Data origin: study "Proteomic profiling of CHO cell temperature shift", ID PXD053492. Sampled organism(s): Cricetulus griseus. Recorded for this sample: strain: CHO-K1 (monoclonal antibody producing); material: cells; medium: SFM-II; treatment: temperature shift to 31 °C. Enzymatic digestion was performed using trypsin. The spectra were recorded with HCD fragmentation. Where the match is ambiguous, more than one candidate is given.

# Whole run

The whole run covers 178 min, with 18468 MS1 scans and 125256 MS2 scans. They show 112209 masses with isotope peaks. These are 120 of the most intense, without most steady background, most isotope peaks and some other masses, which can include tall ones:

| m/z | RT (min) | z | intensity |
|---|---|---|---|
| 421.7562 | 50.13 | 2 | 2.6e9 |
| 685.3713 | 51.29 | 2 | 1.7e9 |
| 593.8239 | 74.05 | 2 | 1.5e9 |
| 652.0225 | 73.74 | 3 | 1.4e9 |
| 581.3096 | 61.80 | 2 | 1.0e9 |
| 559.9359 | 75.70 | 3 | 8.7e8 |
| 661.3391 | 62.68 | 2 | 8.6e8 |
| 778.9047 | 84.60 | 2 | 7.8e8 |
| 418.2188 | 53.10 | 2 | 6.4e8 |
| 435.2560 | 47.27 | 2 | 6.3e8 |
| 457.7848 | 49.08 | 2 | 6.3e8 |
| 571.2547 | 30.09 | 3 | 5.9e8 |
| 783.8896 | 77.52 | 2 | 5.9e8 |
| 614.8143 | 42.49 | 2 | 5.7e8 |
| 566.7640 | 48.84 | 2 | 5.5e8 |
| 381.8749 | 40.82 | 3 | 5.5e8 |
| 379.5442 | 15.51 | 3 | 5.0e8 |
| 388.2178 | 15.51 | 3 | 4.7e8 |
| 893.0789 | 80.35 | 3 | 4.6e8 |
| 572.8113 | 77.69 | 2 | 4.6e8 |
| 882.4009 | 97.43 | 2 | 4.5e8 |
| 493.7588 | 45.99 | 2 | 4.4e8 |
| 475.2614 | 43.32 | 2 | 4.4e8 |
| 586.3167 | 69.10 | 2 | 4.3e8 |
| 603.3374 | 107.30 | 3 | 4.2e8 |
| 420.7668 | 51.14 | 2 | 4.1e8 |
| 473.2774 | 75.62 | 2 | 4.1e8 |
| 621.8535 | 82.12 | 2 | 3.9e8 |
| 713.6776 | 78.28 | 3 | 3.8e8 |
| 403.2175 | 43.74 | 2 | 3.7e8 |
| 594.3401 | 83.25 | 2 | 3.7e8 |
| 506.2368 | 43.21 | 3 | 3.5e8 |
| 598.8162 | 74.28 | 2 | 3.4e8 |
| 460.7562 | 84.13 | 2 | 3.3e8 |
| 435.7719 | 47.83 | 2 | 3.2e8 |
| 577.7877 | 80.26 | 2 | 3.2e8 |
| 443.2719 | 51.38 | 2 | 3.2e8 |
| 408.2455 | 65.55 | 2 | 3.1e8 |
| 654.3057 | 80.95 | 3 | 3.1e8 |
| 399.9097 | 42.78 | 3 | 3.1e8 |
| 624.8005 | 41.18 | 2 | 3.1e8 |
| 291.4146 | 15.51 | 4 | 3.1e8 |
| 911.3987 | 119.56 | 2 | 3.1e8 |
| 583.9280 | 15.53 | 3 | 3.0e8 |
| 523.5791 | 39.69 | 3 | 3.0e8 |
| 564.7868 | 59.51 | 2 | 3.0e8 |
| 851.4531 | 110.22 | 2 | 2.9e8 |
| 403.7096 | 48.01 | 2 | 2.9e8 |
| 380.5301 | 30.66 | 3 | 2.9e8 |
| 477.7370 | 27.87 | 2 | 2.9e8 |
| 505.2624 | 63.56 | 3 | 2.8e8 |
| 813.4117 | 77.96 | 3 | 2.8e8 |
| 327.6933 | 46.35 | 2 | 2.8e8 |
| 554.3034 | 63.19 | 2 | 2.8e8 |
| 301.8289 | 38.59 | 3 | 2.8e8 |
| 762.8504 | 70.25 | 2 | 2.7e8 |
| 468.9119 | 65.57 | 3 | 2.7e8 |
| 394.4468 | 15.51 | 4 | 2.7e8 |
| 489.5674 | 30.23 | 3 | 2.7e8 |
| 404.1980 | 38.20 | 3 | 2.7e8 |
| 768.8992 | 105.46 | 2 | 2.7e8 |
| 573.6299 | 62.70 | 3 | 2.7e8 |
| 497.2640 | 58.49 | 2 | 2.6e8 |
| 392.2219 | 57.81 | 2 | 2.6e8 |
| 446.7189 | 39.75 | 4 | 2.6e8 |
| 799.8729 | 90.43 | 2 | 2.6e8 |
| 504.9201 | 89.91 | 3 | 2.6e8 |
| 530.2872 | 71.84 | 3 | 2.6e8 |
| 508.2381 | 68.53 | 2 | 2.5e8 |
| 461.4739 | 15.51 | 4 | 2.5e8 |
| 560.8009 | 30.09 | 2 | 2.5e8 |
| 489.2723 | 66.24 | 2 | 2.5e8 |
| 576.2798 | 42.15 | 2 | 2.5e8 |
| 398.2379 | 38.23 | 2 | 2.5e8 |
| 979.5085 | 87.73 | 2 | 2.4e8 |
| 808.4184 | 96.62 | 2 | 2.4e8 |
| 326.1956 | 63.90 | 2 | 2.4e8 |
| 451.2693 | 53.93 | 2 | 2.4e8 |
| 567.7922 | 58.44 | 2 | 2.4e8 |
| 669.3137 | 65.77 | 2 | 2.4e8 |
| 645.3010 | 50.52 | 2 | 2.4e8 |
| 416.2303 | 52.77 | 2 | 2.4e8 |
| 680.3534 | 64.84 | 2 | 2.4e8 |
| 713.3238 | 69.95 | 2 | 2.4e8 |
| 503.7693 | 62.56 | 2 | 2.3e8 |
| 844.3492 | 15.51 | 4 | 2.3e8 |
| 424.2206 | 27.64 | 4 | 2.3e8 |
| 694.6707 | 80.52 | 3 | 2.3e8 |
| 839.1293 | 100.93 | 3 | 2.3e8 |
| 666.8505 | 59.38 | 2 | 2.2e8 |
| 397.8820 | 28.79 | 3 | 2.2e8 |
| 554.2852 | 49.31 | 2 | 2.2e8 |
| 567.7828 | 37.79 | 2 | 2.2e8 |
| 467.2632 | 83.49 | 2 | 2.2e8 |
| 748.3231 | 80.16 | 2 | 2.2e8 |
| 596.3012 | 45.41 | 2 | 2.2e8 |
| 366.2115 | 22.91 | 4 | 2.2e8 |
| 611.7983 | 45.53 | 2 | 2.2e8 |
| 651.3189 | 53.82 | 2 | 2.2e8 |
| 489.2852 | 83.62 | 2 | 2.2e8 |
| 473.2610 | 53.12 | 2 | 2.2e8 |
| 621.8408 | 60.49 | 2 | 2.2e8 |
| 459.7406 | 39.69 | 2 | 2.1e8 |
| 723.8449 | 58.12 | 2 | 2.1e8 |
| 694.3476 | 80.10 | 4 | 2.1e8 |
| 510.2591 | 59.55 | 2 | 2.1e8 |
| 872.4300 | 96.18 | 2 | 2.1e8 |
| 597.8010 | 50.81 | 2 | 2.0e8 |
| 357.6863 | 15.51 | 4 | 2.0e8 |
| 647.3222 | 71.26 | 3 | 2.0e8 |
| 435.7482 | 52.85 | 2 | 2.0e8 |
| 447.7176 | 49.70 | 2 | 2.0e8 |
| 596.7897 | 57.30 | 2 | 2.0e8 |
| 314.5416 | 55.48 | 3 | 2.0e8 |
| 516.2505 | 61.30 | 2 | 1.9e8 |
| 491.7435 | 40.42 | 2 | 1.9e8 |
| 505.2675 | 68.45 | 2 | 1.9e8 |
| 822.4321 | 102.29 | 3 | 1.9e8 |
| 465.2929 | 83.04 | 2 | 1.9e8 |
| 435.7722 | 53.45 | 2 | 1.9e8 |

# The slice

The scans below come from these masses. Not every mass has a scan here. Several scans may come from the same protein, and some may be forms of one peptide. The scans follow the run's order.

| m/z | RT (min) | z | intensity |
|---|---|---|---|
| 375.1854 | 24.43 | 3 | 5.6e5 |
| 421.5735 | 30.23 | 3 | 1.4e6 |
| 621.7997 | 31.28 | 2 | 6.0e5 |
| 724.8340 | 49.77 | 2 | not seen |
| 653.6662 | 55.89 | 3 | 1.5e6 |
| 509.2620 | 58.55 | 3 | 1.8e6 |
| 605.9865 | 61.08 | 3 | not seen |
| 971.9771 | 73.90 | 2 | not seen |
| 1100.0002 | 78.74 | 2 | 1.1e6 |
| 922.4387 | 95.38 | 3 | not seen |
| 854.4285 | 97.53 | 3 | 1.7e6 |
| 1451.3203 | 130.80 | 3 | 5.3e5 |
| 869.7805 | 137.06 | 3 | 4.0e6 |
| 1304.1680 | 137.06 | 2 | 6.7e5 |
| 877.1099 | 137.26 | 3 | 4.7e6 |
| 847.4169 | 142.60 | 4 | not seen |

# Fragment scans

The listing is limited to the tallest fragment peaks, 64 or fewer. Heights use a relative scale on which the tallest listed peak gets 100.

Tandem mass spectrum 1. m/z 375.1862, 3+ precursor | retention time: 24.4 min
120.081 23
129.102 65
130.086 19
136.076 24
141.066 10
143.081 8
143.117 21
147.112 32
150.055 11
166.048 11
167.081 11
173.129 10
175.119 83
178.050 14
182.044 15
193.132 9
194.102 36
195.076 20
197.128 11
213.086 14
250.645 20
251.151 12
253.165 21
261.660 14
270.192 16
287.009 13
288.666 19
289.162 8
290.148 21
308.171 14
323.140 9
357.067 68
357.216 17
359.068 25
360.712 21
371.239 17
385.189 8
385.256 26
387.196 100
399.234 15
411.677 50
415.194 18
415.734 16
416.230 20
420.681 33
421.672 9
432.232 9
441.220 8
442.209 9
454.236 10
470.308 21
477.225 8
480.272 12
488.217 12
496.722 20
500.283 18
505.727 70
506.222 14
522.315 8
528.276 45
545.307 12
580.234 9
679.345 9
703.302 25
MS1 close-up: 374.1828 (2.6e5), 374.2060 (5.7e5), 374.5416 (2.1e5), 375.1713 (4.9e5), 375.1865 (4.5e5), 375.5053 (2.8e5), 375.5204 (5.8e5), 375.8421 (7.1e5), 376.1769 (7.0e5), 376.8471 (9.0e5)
Marked peaks: nothing assigned
Top hit: unknown

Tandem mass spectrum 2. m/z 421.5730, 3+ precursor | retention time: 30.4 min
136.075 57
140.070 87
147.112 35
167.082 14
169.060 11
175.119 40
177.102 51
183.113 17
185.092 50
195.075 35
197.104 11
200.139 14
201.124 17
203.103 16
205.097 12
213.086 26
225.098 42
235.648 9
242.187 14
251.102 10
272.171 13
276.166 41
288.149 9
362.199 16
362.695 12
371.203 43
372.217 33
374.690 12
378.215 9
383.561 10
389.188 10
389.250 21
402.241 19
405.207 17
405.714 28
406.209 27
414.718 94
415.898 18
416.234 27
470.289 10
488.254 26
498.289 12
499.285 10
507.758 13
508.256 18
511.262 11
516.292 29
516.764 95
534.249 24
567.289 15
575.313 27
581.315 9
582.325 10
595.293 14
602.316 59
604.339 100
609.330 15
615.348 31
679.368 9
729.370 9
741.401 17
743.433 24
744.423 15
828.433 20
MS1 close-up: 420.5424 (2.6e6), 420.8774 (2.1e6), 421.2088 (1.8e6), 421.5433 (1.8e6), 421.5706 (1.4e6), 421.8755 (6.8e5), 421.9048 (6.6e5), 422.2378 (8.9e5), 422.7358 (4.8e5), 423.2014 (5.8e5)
Marked peaks: {"imm. Y": 136.075, "y1": 147.112, "y3 2+": 203.103, "b2": 242.187, "y6 2+": 372.217, "p-NH3 3+": 415.898, "p-NH3 3+ M+1": 416.234, "y8 2+": 511.262, "y9 2+": 575.313, "y6": 743.433}
Top hit: IKYDPIKEEK [good]
Likely co-fragmented peptide: ETGFSHSQITR [z=3] - y1 175.119, y2 276.166, y3 389.250, y5 604.339, y6 741.401, y7 828.433

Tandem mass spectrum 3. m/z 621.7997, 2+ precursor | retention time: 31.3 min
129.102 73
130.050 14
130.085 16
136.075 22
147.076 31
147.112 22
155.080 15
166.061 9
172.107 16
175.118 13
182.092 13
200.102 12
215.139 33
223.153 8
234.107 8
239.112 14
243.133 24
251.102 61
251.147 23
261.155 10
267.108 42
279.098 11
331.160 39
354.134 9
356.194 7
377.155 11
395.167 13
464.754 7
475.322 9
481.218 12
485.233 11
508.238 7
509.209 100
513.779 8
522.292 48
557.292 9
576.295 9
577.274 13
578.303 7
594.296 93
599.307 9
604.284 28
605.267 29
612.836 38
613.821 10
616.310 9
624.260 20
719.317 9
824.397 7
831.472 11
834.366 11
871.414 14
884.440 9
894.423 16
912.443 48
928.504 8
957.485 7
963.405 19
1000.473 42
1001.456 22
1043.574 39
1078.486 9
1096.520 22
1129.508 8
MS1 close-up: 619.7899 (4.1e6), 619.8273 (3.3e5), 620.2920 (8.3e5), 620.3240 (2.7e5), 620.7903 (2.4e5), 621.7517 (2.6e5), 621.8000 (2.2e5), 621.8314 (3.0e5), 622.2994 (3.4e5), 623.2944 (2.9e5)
Marked peaks: {"y1-NH3": 130.050, "y1": 147.076, "a2": 215.139, "y2": 234.107, "b2": 243.133, "y3": 331.160, "b5": 599.307, "y8": 871.414, "a8": 884.440, "b8-H2O": 894.423, "b8": 912.443, "y9": 1000.473, "b10": 1096.520, "y10": 1129.508}
Top hit: LEEAREPSPSQ [firm]

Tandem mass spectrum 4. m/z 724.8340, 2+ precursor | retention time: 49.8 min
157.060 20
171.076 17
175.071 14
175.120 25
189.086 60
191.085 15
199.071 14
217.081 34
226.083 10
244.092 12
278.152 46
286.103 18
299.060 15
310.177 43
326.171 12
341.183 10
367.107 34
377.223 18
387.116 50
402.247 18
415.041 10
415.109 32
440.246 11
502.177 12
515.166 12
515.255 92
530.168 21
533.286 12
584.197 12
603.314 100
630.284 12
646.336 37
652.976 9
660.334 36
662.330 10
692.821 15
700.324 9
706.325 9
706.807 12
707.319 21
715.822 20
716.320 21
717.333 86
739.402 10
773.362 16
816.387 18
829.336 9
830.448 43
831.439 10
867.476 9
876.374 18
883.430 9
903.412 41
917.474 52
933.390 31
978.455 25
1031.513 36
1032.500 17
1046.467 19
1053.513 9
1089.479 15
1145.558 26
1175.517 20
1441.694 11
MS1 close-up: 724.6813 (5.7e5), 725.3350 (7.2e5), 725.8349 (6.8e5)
Marked peaks: {"b2-H2O": 157.060, "b2": 175.071, "y2": 278.152, "b3-H2O": 286.103, "PEV internal": 326.171, "y3": 377.223, "b5-NH3": 515.166, "y5": 603.314, "y6-NH3": 700.324, "p-H2O 2+": 715.822, "p-NH3 2+": 716.320, "b8-NH3": 829.336, "y7": 830.448, "y8": 917.474, "y9": 1031.513, "y10": 1145.558}
Top hit: SSENNSLNPEVMK [firm]

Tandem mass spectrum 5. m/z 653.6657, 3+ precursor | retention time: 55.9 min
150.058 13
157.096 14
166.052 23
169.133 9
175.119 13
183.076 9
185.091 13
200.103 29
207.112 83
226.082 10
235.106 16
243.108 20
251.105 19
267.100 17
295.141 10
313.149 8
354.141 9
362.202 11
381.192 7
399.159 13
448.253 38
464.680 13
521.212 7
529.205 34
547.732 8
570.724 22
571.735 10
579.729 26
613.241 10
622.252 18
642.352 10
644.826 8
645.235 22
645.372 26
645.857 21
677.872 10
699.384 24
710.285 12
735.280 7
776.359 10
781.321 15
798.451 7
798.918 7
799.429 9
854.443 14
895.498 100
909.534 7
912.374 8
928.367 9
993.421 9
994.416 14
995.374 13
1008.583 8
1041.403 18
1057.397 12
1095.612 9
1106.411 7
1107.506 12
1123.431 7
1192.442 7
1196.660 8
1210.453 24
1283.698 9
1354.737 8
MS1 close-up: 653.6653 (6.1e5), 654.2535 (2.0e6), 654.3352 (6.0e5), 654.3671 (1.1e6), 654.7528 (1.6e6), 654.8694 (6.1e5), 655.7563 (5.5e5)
Marked peaks: {"a2": 207.112, "b2": 235.106, "y3": 362.202, "y8 2+": 448.253, "y12 2+": 642.352, "y13 2+": 677.872, "y6": 699.384, "y7": 798.451, "y15 2+": 798.918, "y16-NH3 2+": 854.443, "y8": 895.498, "y9": 1008.583, "y10": 1095.612, "y11": 1196.660, "y12": 1283.698, "y13": 1354.737}
Top hit: SFQNQASTSLPVSHISQK [firm]

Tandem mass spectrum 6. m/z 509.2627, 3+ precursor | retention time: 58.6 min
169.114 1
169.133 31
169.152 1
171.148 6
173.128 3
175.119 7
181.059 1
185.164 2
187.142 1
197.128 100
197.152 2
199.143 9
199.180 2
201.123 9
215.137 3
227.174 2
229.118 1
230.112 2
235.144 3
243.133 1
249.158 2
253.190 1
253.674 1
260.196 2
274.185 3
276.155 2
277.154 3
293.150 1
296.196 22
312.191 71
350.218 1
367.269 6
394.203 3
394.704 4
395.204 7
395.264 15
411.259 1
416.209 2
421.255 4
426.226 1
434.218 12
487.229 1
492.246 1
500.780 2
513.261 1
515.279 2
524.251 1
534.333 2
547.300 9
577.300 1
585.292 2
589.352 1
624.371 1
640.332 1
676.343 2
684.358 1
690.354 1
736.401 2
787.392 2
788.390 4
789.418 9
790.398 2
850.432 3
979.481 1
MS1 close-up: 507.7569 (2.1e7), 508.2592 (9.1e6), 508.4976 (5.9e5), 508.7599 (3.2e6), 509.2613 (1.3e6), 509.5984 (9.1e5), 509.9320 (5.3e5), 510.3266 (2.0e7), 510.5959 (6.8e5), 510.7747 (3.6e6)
Marked peaks: {"y1": 175.119, "a2": 185.164, "y2": 274.185, "b3": 350.218, "y3-H2O": 416.209, "b4": 421.255, "y3": 434.218, "y4": 547.300, "y5": 676.343, "b7": 736.401, "b8": 850.432, "b9": 979.481}
Top hit: VIHALSDNELC(+57.02)VR [good]

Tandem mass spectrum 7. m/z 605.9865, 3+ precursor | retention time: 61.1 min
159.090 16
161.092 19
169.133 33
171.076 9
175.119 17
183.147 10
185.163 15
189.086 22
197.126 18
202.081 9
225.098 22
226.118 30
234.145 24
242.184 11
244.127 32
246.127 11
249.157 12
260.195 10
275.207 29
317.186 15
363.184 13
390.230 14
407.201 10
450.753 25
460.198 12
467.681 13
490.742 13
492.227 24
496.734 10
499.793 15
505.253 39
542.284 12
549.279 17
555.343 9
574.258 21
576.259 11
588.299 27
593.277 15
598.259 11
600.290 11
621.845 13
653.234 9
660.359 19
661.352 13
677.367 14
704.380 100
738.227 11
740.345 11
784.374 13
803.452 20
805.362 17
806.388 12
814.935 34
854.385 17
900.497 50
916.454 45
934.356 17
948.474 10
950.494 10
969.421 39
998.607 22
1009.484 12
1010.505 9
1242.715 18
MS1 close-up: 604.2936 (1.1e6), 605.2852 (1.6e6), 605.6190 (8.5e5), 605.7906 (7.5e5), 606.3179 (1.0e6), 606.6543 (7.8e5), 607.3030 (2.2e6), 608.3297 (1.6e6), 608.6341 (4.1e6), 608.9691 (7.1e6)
Marked peaks: {"y2": 234.145, "b2": 242.184, "y3": 363.184, "y8 2+": 450.753, "y4": 492.227, "b5": 555.343, "y5-NH3": 588.299, "y6": 704.380, "y7": 803.452, "y8": 900.497, "b8": 916.454}
Top hit: IKELASC(+57.02)NPVVLEESK [firm]

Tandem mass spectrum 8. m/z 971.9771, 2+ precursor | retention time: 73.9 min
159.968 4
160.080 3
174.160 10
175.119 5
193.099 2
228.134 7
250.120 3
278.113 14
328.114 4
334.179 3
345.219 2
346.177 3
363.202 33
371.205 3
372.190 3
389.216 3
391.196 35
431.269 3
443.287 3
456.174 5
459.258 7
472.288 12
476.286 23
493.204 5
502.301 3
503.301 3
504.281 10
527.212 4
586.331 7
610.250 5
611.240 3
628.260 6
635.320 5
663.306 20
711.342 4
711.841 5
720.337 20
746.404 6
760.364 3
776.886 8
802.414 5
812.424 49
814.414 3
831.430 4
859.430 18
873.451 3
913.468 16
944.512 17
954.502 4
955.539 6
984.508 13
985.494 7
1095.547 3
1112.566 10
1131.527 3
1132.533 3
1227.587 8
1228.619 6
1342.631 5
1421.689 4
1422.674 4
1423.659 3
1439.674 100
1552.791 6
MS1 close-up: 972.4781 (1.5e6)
Marked peaks: {"y1": 175.119, "b3": 228.134, "GGY internal": 278.113, "PDD internal": 328.114, "a4": 363.202, "b4": 391.196, "PDDQ internal": 456.174, "y4": 472.288, "a5": 476.286, "b5": 504.281, "PDDQA internal": 527.212, "y5": 586.331, "PDDQAT internal": 628.260, "y12-NH3 2+": 663.306, "y13-H2O 2+": 711.342, "y13-H2O 2+ M+1": 711.841, "y13 2+": 720.337, "y14 2+": 776.886, "y7": 812.424, "y8": 913.468, "y9": 984.508, "y10-NH3": 1095.547, "y10": 1112.566, "b11": 1131.527, "b11 M+1": 1132.533, "y11": 1227.587, "y12": 1342.631, "y13": 1439.674}
Top hit: LGGYLPDDQATPENPTVR [firm]

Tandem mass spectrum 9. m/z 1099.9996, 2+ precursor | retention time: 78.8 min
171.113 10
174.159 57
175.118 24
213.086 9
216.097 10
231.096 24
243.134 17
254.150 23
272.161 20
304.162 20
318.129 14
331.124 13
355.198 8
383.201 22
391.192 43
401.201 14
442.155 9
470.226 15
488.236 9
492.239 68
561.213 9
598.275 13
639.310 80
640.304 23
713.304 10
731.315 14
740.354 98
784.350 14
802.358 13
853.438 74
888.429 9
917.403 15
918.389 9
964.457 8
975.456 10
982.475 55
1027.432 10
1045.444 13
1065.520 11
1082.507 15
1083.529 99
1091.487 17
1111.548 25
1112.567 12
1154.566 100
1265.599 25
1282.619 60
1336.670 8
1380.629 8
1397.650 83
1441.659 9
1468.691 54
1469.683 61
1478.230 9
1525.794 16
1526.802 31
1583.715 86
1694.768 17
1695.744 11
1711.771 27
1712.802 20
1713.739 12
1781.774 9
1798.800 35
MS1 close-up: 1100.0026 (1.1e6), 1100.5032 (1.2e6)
Marked peaks: {"b2": 171.113, "y1": 175.118, "TE-H2O internal": 213.086, "SQ internal": 216.097, "TE internal": 231.096, "EL internal": 243.134, "b3-H2O": 254.150, "b3": 272.161, "y2": 304.162, "TES internal": 318.129, "SQD internal": 331.124, "y3": 391.192, "b4": 401.201, "b5-H2O": 470.226, "b5": 488.236, "y4": 492.239, "b6-H2O": 598.275, "y5": 639.310, "b7-H2O": 713.304, "b7": 731.315, "y6": 740.354, "b8-H2O": 784.350, "b8": 802.358, "y7": 853.438, "y8-H2O": 964.457, "y8": 982.475, "b10-H2O": 1027.432, "b10": 1045.444, "y9-H2O": 1065.520, "y9": 1083.529, "p-NH3 2+": 1091.487, "y10": 1154.566, "y11-NH3": 1265.599, "y11": 1282.619, "y12-NH3": 1380.629, "y12": 1397.650, "b14-H2O": 1441.659, "y13": 1468.691, "y13 M+1": 1469.683, "y14": 1583.715, "y15-NH3": 1694.768, "y15": 1711.771, "y16-NH3": 1781.774, "y16": 1798.800}
Top hit: GLTESQDADQATELTFTSER [firm]

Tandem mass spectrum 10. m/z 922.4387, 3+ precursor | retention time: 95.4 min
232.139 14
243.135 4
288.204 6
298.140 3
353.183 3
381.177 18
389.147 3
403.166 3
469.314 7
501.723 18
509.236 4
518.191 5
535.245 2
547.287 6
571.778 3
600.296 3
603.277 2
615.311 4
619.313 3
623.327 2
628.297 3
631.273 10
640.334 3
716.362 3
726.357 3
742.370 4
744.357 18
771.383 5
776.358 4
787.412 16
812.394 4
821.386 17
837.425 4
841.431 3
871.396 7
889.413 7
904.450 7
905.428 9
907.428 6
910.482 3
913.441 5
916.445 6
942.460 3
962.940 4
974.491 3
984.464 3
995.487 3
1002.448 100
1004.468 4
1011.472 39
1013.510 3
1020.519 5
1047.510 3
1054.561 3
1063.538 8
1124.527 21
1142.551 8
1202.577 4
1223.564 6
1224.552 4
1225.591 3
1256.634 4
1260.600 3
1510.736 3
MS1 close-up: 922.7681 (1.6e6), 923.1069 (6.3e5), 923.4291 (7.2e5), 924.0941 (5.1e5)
Marked peaks: {"y2": 232.139, "LE internal": 243.135, "EPPG internal": 381.177, "LDC(+57.02) internal": 389.147, "C(+57.02)LE internal": 403.166, "y9 2+": 501.723, "DC(+57.02)LE internal": 518.191, "y5": 547.287, "b5": 615.311, "a6": 716.362, "b6-H2O": 726.357, "b6": 744.357, "y7": 776.358, "y16-H2O 2+": 812.394, "y16 2+": 821.386, "y19 2+": 962.940, "b9": 995.487, "y9": 1002.448, "y20 2+": 1011.472, "b10": 1124.527, "y11": 1202.577, "b12-H2O": 1260.600}
Top hit: LLDC(+57.02)LEPPGEPGPSTSIPENDTVDGR [good]

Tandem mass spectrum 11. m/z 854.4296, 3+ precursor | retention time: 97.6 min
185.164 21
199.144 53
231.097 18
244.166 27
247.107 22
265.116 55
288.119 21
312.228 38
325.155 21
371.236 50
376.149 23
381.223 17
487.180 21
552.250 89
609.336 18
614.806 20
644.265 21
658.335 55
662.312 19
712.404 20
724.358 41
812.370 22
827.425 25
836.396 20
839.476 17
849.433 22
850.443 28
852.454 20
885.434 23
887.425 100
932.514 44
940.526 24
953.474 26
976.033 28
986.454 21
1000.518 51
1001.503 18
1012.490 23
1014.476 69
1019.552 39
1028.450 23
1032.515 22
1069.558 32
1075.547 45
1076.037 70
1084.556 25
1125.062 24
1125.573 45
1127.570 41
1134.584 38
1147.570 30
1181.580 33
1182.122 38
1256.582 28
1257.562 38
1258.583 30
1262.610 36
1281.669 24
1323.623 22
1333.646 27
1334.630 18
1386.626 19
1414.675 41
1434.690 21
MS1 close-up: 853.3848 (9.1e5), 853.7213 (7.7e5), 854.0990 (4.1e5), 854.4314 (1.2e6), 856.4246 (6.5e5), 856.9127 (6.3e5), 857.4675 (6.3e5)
Marked peaks: {"a2": 265.116, "y3": 371.236, "b3-H2O": 376.149, "y6": 712.404, "y7": 827.425, "y16 2+": 932.514, "y8": 940.526, "y17 2+": 976.033, "y18 2+": 1019.552, "y9": 1069.558, "y19-NH3 2+": 1075.547, "y20-H2O 2+": 1125.573, "y20 2+": 1134.584}
Top hit: EYTESSPLEDKVIELDNNIPVR selected as M+1 [good]

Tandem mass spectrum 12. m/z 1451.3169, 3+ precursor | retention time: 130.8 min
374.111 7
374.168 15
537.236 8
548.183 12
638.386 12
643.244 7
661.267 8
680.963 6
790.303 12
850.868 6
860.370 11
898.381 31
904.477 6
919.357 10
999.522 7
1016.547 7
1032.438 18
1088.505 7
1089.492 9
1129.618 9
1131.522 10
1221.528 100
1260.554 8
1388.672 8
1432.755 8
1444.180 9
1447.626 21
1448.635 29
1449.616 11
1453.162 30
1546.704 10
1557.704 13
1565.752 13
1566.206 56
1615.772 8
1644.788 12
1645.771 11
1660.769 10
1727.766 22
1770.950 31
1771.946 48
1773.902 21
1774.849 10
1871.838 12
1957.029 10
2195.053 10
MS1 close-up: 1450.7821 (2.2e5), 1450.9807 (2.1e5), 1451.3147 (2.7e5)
Marked peaks: {"PFEY internal": 537.236, "b5": 548.183, "b6": 661.267, "b7": 790.303, "y7": 898.381, "b8": 919.357, "b9": 1032.438, "b10": 1131.522, "y10": 1221.528, "b11": 1260.554, "y12": 1447.626, "y25 2+": 1448.635, "b26 2+": 1453.162, "y27 2+": 1546.704, "b28-NH3 2+": 1557.704, "b28 2+": 1566.206, "y29 2+": 1660.769, "b31 2+": 1727.766, "b18-H2O": 1871.838}
Top hit: DTSEDIEELVEPVAAHGPKIEEEEQ(+0.98)EPEPPEPFEYIDD [fair]

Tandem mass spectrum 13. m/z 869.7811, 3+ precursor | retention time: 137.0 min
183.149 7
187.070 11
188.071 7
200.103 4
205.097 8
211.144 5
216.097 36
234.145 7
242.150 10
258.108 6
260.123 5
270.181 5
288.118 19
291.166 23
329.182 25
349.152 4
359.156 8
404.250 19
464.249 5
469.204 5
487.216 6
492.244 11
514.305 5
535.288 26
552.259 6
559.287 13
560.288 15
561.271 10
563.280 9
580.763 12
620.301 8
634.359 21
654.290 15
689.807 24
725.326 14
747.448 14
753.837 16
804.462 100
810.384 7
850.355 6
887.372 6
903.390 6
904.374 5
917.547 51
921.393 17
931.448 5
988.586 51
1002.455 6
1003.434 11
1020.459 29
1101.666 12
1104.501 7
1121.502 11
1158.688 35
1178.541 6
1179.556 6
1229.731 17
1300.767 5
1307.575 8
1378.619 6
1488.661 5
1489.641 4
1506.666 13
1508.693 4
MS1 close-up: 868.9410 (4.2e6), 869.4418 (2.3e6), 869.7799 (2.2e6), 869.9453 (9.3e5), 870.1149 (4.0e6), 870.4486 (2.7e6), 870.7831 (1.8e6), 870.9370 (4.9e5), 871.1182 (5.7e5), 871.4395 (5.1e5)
Marked peaks: {"DA internal": 187.070, "AAG internal": 200.103, "b2": 216.097, "y2": 234.145, "AGL internal": 242.150, "GEA internal": 258.108, "GLV internal": 270.181, "TGE internal": 288.118, "y3": 291.166, "b3": 329.182, "TGEA internal": 359.156, "y4": 404.250, "a4": 464.249, "b4": 492.244, "y5": 535.288, "b5": 620.301, "y6": 634.359, "y7": 747.448, "y8": 804.462, "b7": 850.355, "b8-H2O": 903.390, "b8-NH3": 904.374, "y9": 917.547, "b8": 921.393, "y10": 988.586, "b9-H2O": 1002.455, "b9-NH3": 1003.434, "b9": 1020.459, "y11": 1101.666, "b10": 1121.502, "y12": 1158.688, "b11": 1178.541, "y13": 1229.731, "y14": 1300.767, "b12": 1307.575, "b13": 1378.619, "b15-H2O": 1488.661, "b15-NH3": 1489.641, "b15": 1506.666}
Top hit: TNLYQDDAVTGEAAGLALGLVMLGSK [firm]

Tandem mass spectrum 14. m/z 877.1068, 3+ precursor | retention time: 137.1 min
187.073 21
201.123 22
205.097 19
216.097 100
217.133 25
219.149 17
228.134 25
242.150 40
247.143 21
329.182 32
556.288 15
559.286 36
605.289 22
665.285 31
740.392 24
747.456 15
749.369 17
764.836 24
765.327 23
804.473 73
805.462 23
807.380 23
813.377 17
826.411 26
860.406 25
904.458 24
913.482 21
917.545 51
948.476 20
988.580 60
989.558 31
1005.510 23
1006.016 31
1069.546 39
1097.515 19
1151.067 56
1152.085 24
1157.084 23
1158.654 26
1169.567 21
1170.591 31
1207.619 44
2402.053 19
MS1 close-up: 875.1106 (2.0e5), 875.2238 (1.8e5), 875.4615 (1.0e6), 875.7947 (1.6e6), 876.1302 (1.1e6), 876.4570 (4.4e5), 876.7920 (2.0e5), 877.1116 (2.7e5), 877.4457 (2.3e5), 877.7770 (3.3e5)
Marked peaks: {"b2": 216.097, "AGL internal": 242.150, "b3": 329.182, "y7": 747.456, "y8": 804.473, "y9": 917.545, "y10": 988.580, "y21 2+": 1005.510, "y21 2+ M+1": 1006.016, "y22 2+": 1069.546, "y23 2+": 1151.067, "y24 2+": 1207.619}
Top hit: TNLYQDDAVTGEAAGLALGLVMLGSK with a sodium ion in place of a proton (+21.982 Da); the site is not settled [tentative]

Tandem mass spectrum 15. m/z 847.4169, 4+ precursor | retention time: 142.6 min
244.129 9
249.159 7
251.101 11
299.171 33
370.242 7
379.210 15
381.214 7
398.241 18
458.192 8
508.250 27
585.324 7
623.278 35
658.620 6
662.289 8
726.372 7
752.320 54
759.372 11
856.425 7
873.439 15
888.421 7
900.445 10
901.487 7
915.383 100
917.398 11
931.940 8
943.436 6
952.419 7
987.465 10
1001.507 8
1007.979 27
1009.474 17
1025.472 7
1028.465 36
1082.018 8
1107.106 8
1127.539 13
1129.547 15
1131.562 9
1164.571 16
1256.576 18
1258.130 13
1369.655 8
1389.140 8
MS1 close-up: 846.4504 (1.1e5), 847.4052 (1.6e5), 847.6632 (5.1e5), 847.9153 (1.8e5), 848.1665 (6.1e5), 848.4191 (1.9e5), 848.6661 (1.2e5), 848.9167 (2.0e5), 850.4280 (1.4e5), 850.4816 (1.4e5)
Marked peaks: {"DK internal": 244.129, "b3": 299.171, "a4": 370.242, "y3": 379.210, "b4-NH3": 381.214, "b4": 398.241, "y7 2+": 458.192, "y4": 508.250, "y5": 623.278, "b7": 726.372, "y6": 752.320, "y14 2+": 856.425, "b8": 873.439, "y7": 915.383, "y17 2+": 1007.979, "y8": 1028.465, "y9": 1127.539, "p 3+": 1129.547, "y20 2+": 1164.571, "y10": 1256.576, "y11": 1369.655}
Top hit: LNAVVNDFWAEISESVDKIEVLYEDEGFR [firm]

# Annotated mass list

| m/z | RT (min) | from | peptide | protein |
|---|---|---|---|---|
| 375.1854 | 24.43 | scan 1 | unknown | - |
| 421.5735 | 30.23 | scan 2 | IKYDPIKEEK | Vps13a |
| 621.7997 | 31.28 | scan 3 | LEEAREPSPSQ | Vps13a |
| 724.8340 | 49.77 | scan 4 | SSENNSLNPEVMK | Cdyl |
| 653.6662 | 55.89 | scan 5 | SFQNQASTSLPVSHISQK | Vps13a |
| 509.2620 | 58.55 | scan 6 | VIHALSDNELC(+57.02)VR | Dnajc13 |
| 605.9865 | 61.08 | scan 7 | IKELASC(+57.02)NPVVLEESK | Cdyl |
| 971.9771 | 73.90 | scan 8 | LGGYLPDDQATPENPTVR | Dnajc13 |
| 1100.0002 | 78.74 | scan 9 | GLTESQDADQATELTFTSER | 18S rRNA (guanine-N(7))-methyltransferase (G3HA07) |
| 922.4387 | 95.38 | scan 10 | LLDC(+57.02)LEPPGEPGPSTSIPENDTVDGR | Tfg |
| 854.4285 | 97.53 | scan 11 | EYTESSPLEDKVIELDNNIPVR selected as M+1 | Vps13a |
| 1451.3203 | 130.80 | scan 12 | DTSEDIEELVEPVAAHGPKIEEEEQ(+0.98)EPEPPEPFEYIDD (uncertain) | 26S proteasome non-ATPase regulatory subunit 1 (A0A8C2MWM2), if the peptide is right |
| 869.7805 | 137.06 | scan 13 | TNLYQDDAVTGEAAGLALGLVMLGSK | 26S proteasome non-ATPase regulatory subunit 1 (A0A8C2MWM2) |
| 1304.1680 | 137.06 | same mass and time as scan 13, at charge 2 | TNLYQDDAVTGEAAGLALGLVMLGSK | 26S proteasome non-ATPase regulatory subunit 1 (A0A8C2MWM2) |
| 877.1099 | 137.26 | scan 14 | TNLYQDDAVTGEAAGLALGLVMLGSK with a sodium ion in place of a proton (+21.982 Da); the site is not settled (only a guess) | 26S proteasome non-ATPase regulatory subunit 1 (A0A8C2MWM2), if the peptide is right |
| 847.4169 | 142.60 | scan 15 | LNAVVNDFWAEISESVDKIEVLYEDEGFR | 26S proteasome non-ATPase regulatory subunit 1 (A0A8C2MWM2) |

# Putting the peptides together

- Scans 2, 3, 5 and 11: 4 peptides of Vacuolar protein sorting-associated protein 13A isoform X4 (Vps13a, A0A9J7FLN3). These scans cover residues 96-105, 805-822, 2575-2596 and 3156-3166 of its 3166 residues.
- Scans 4 and 7: 2 peptides of Chromodomain Y-like protein (Cdyl, A0A8C2LD49). These scans cover residues 307-319 and 483-498 of its 544 residues.
- Scans 6 and 8: 2 peptides of DnaJ homolog subfamily C member 13 isoform X2 (Dnajc13, A0A9J7K856). These scans cover residues 1607-1624 and 2090-2102 of its 2261 residues.
- Scans 13 and 15: 2 peptides of 26S proteasome non-ATPase regulatory subunit 1 (LOC100760261, A0A8C2MWM2). These scans cover residues 27-55 and 499-524 of its 953 residues. Scans 12 and 14 may belong here too.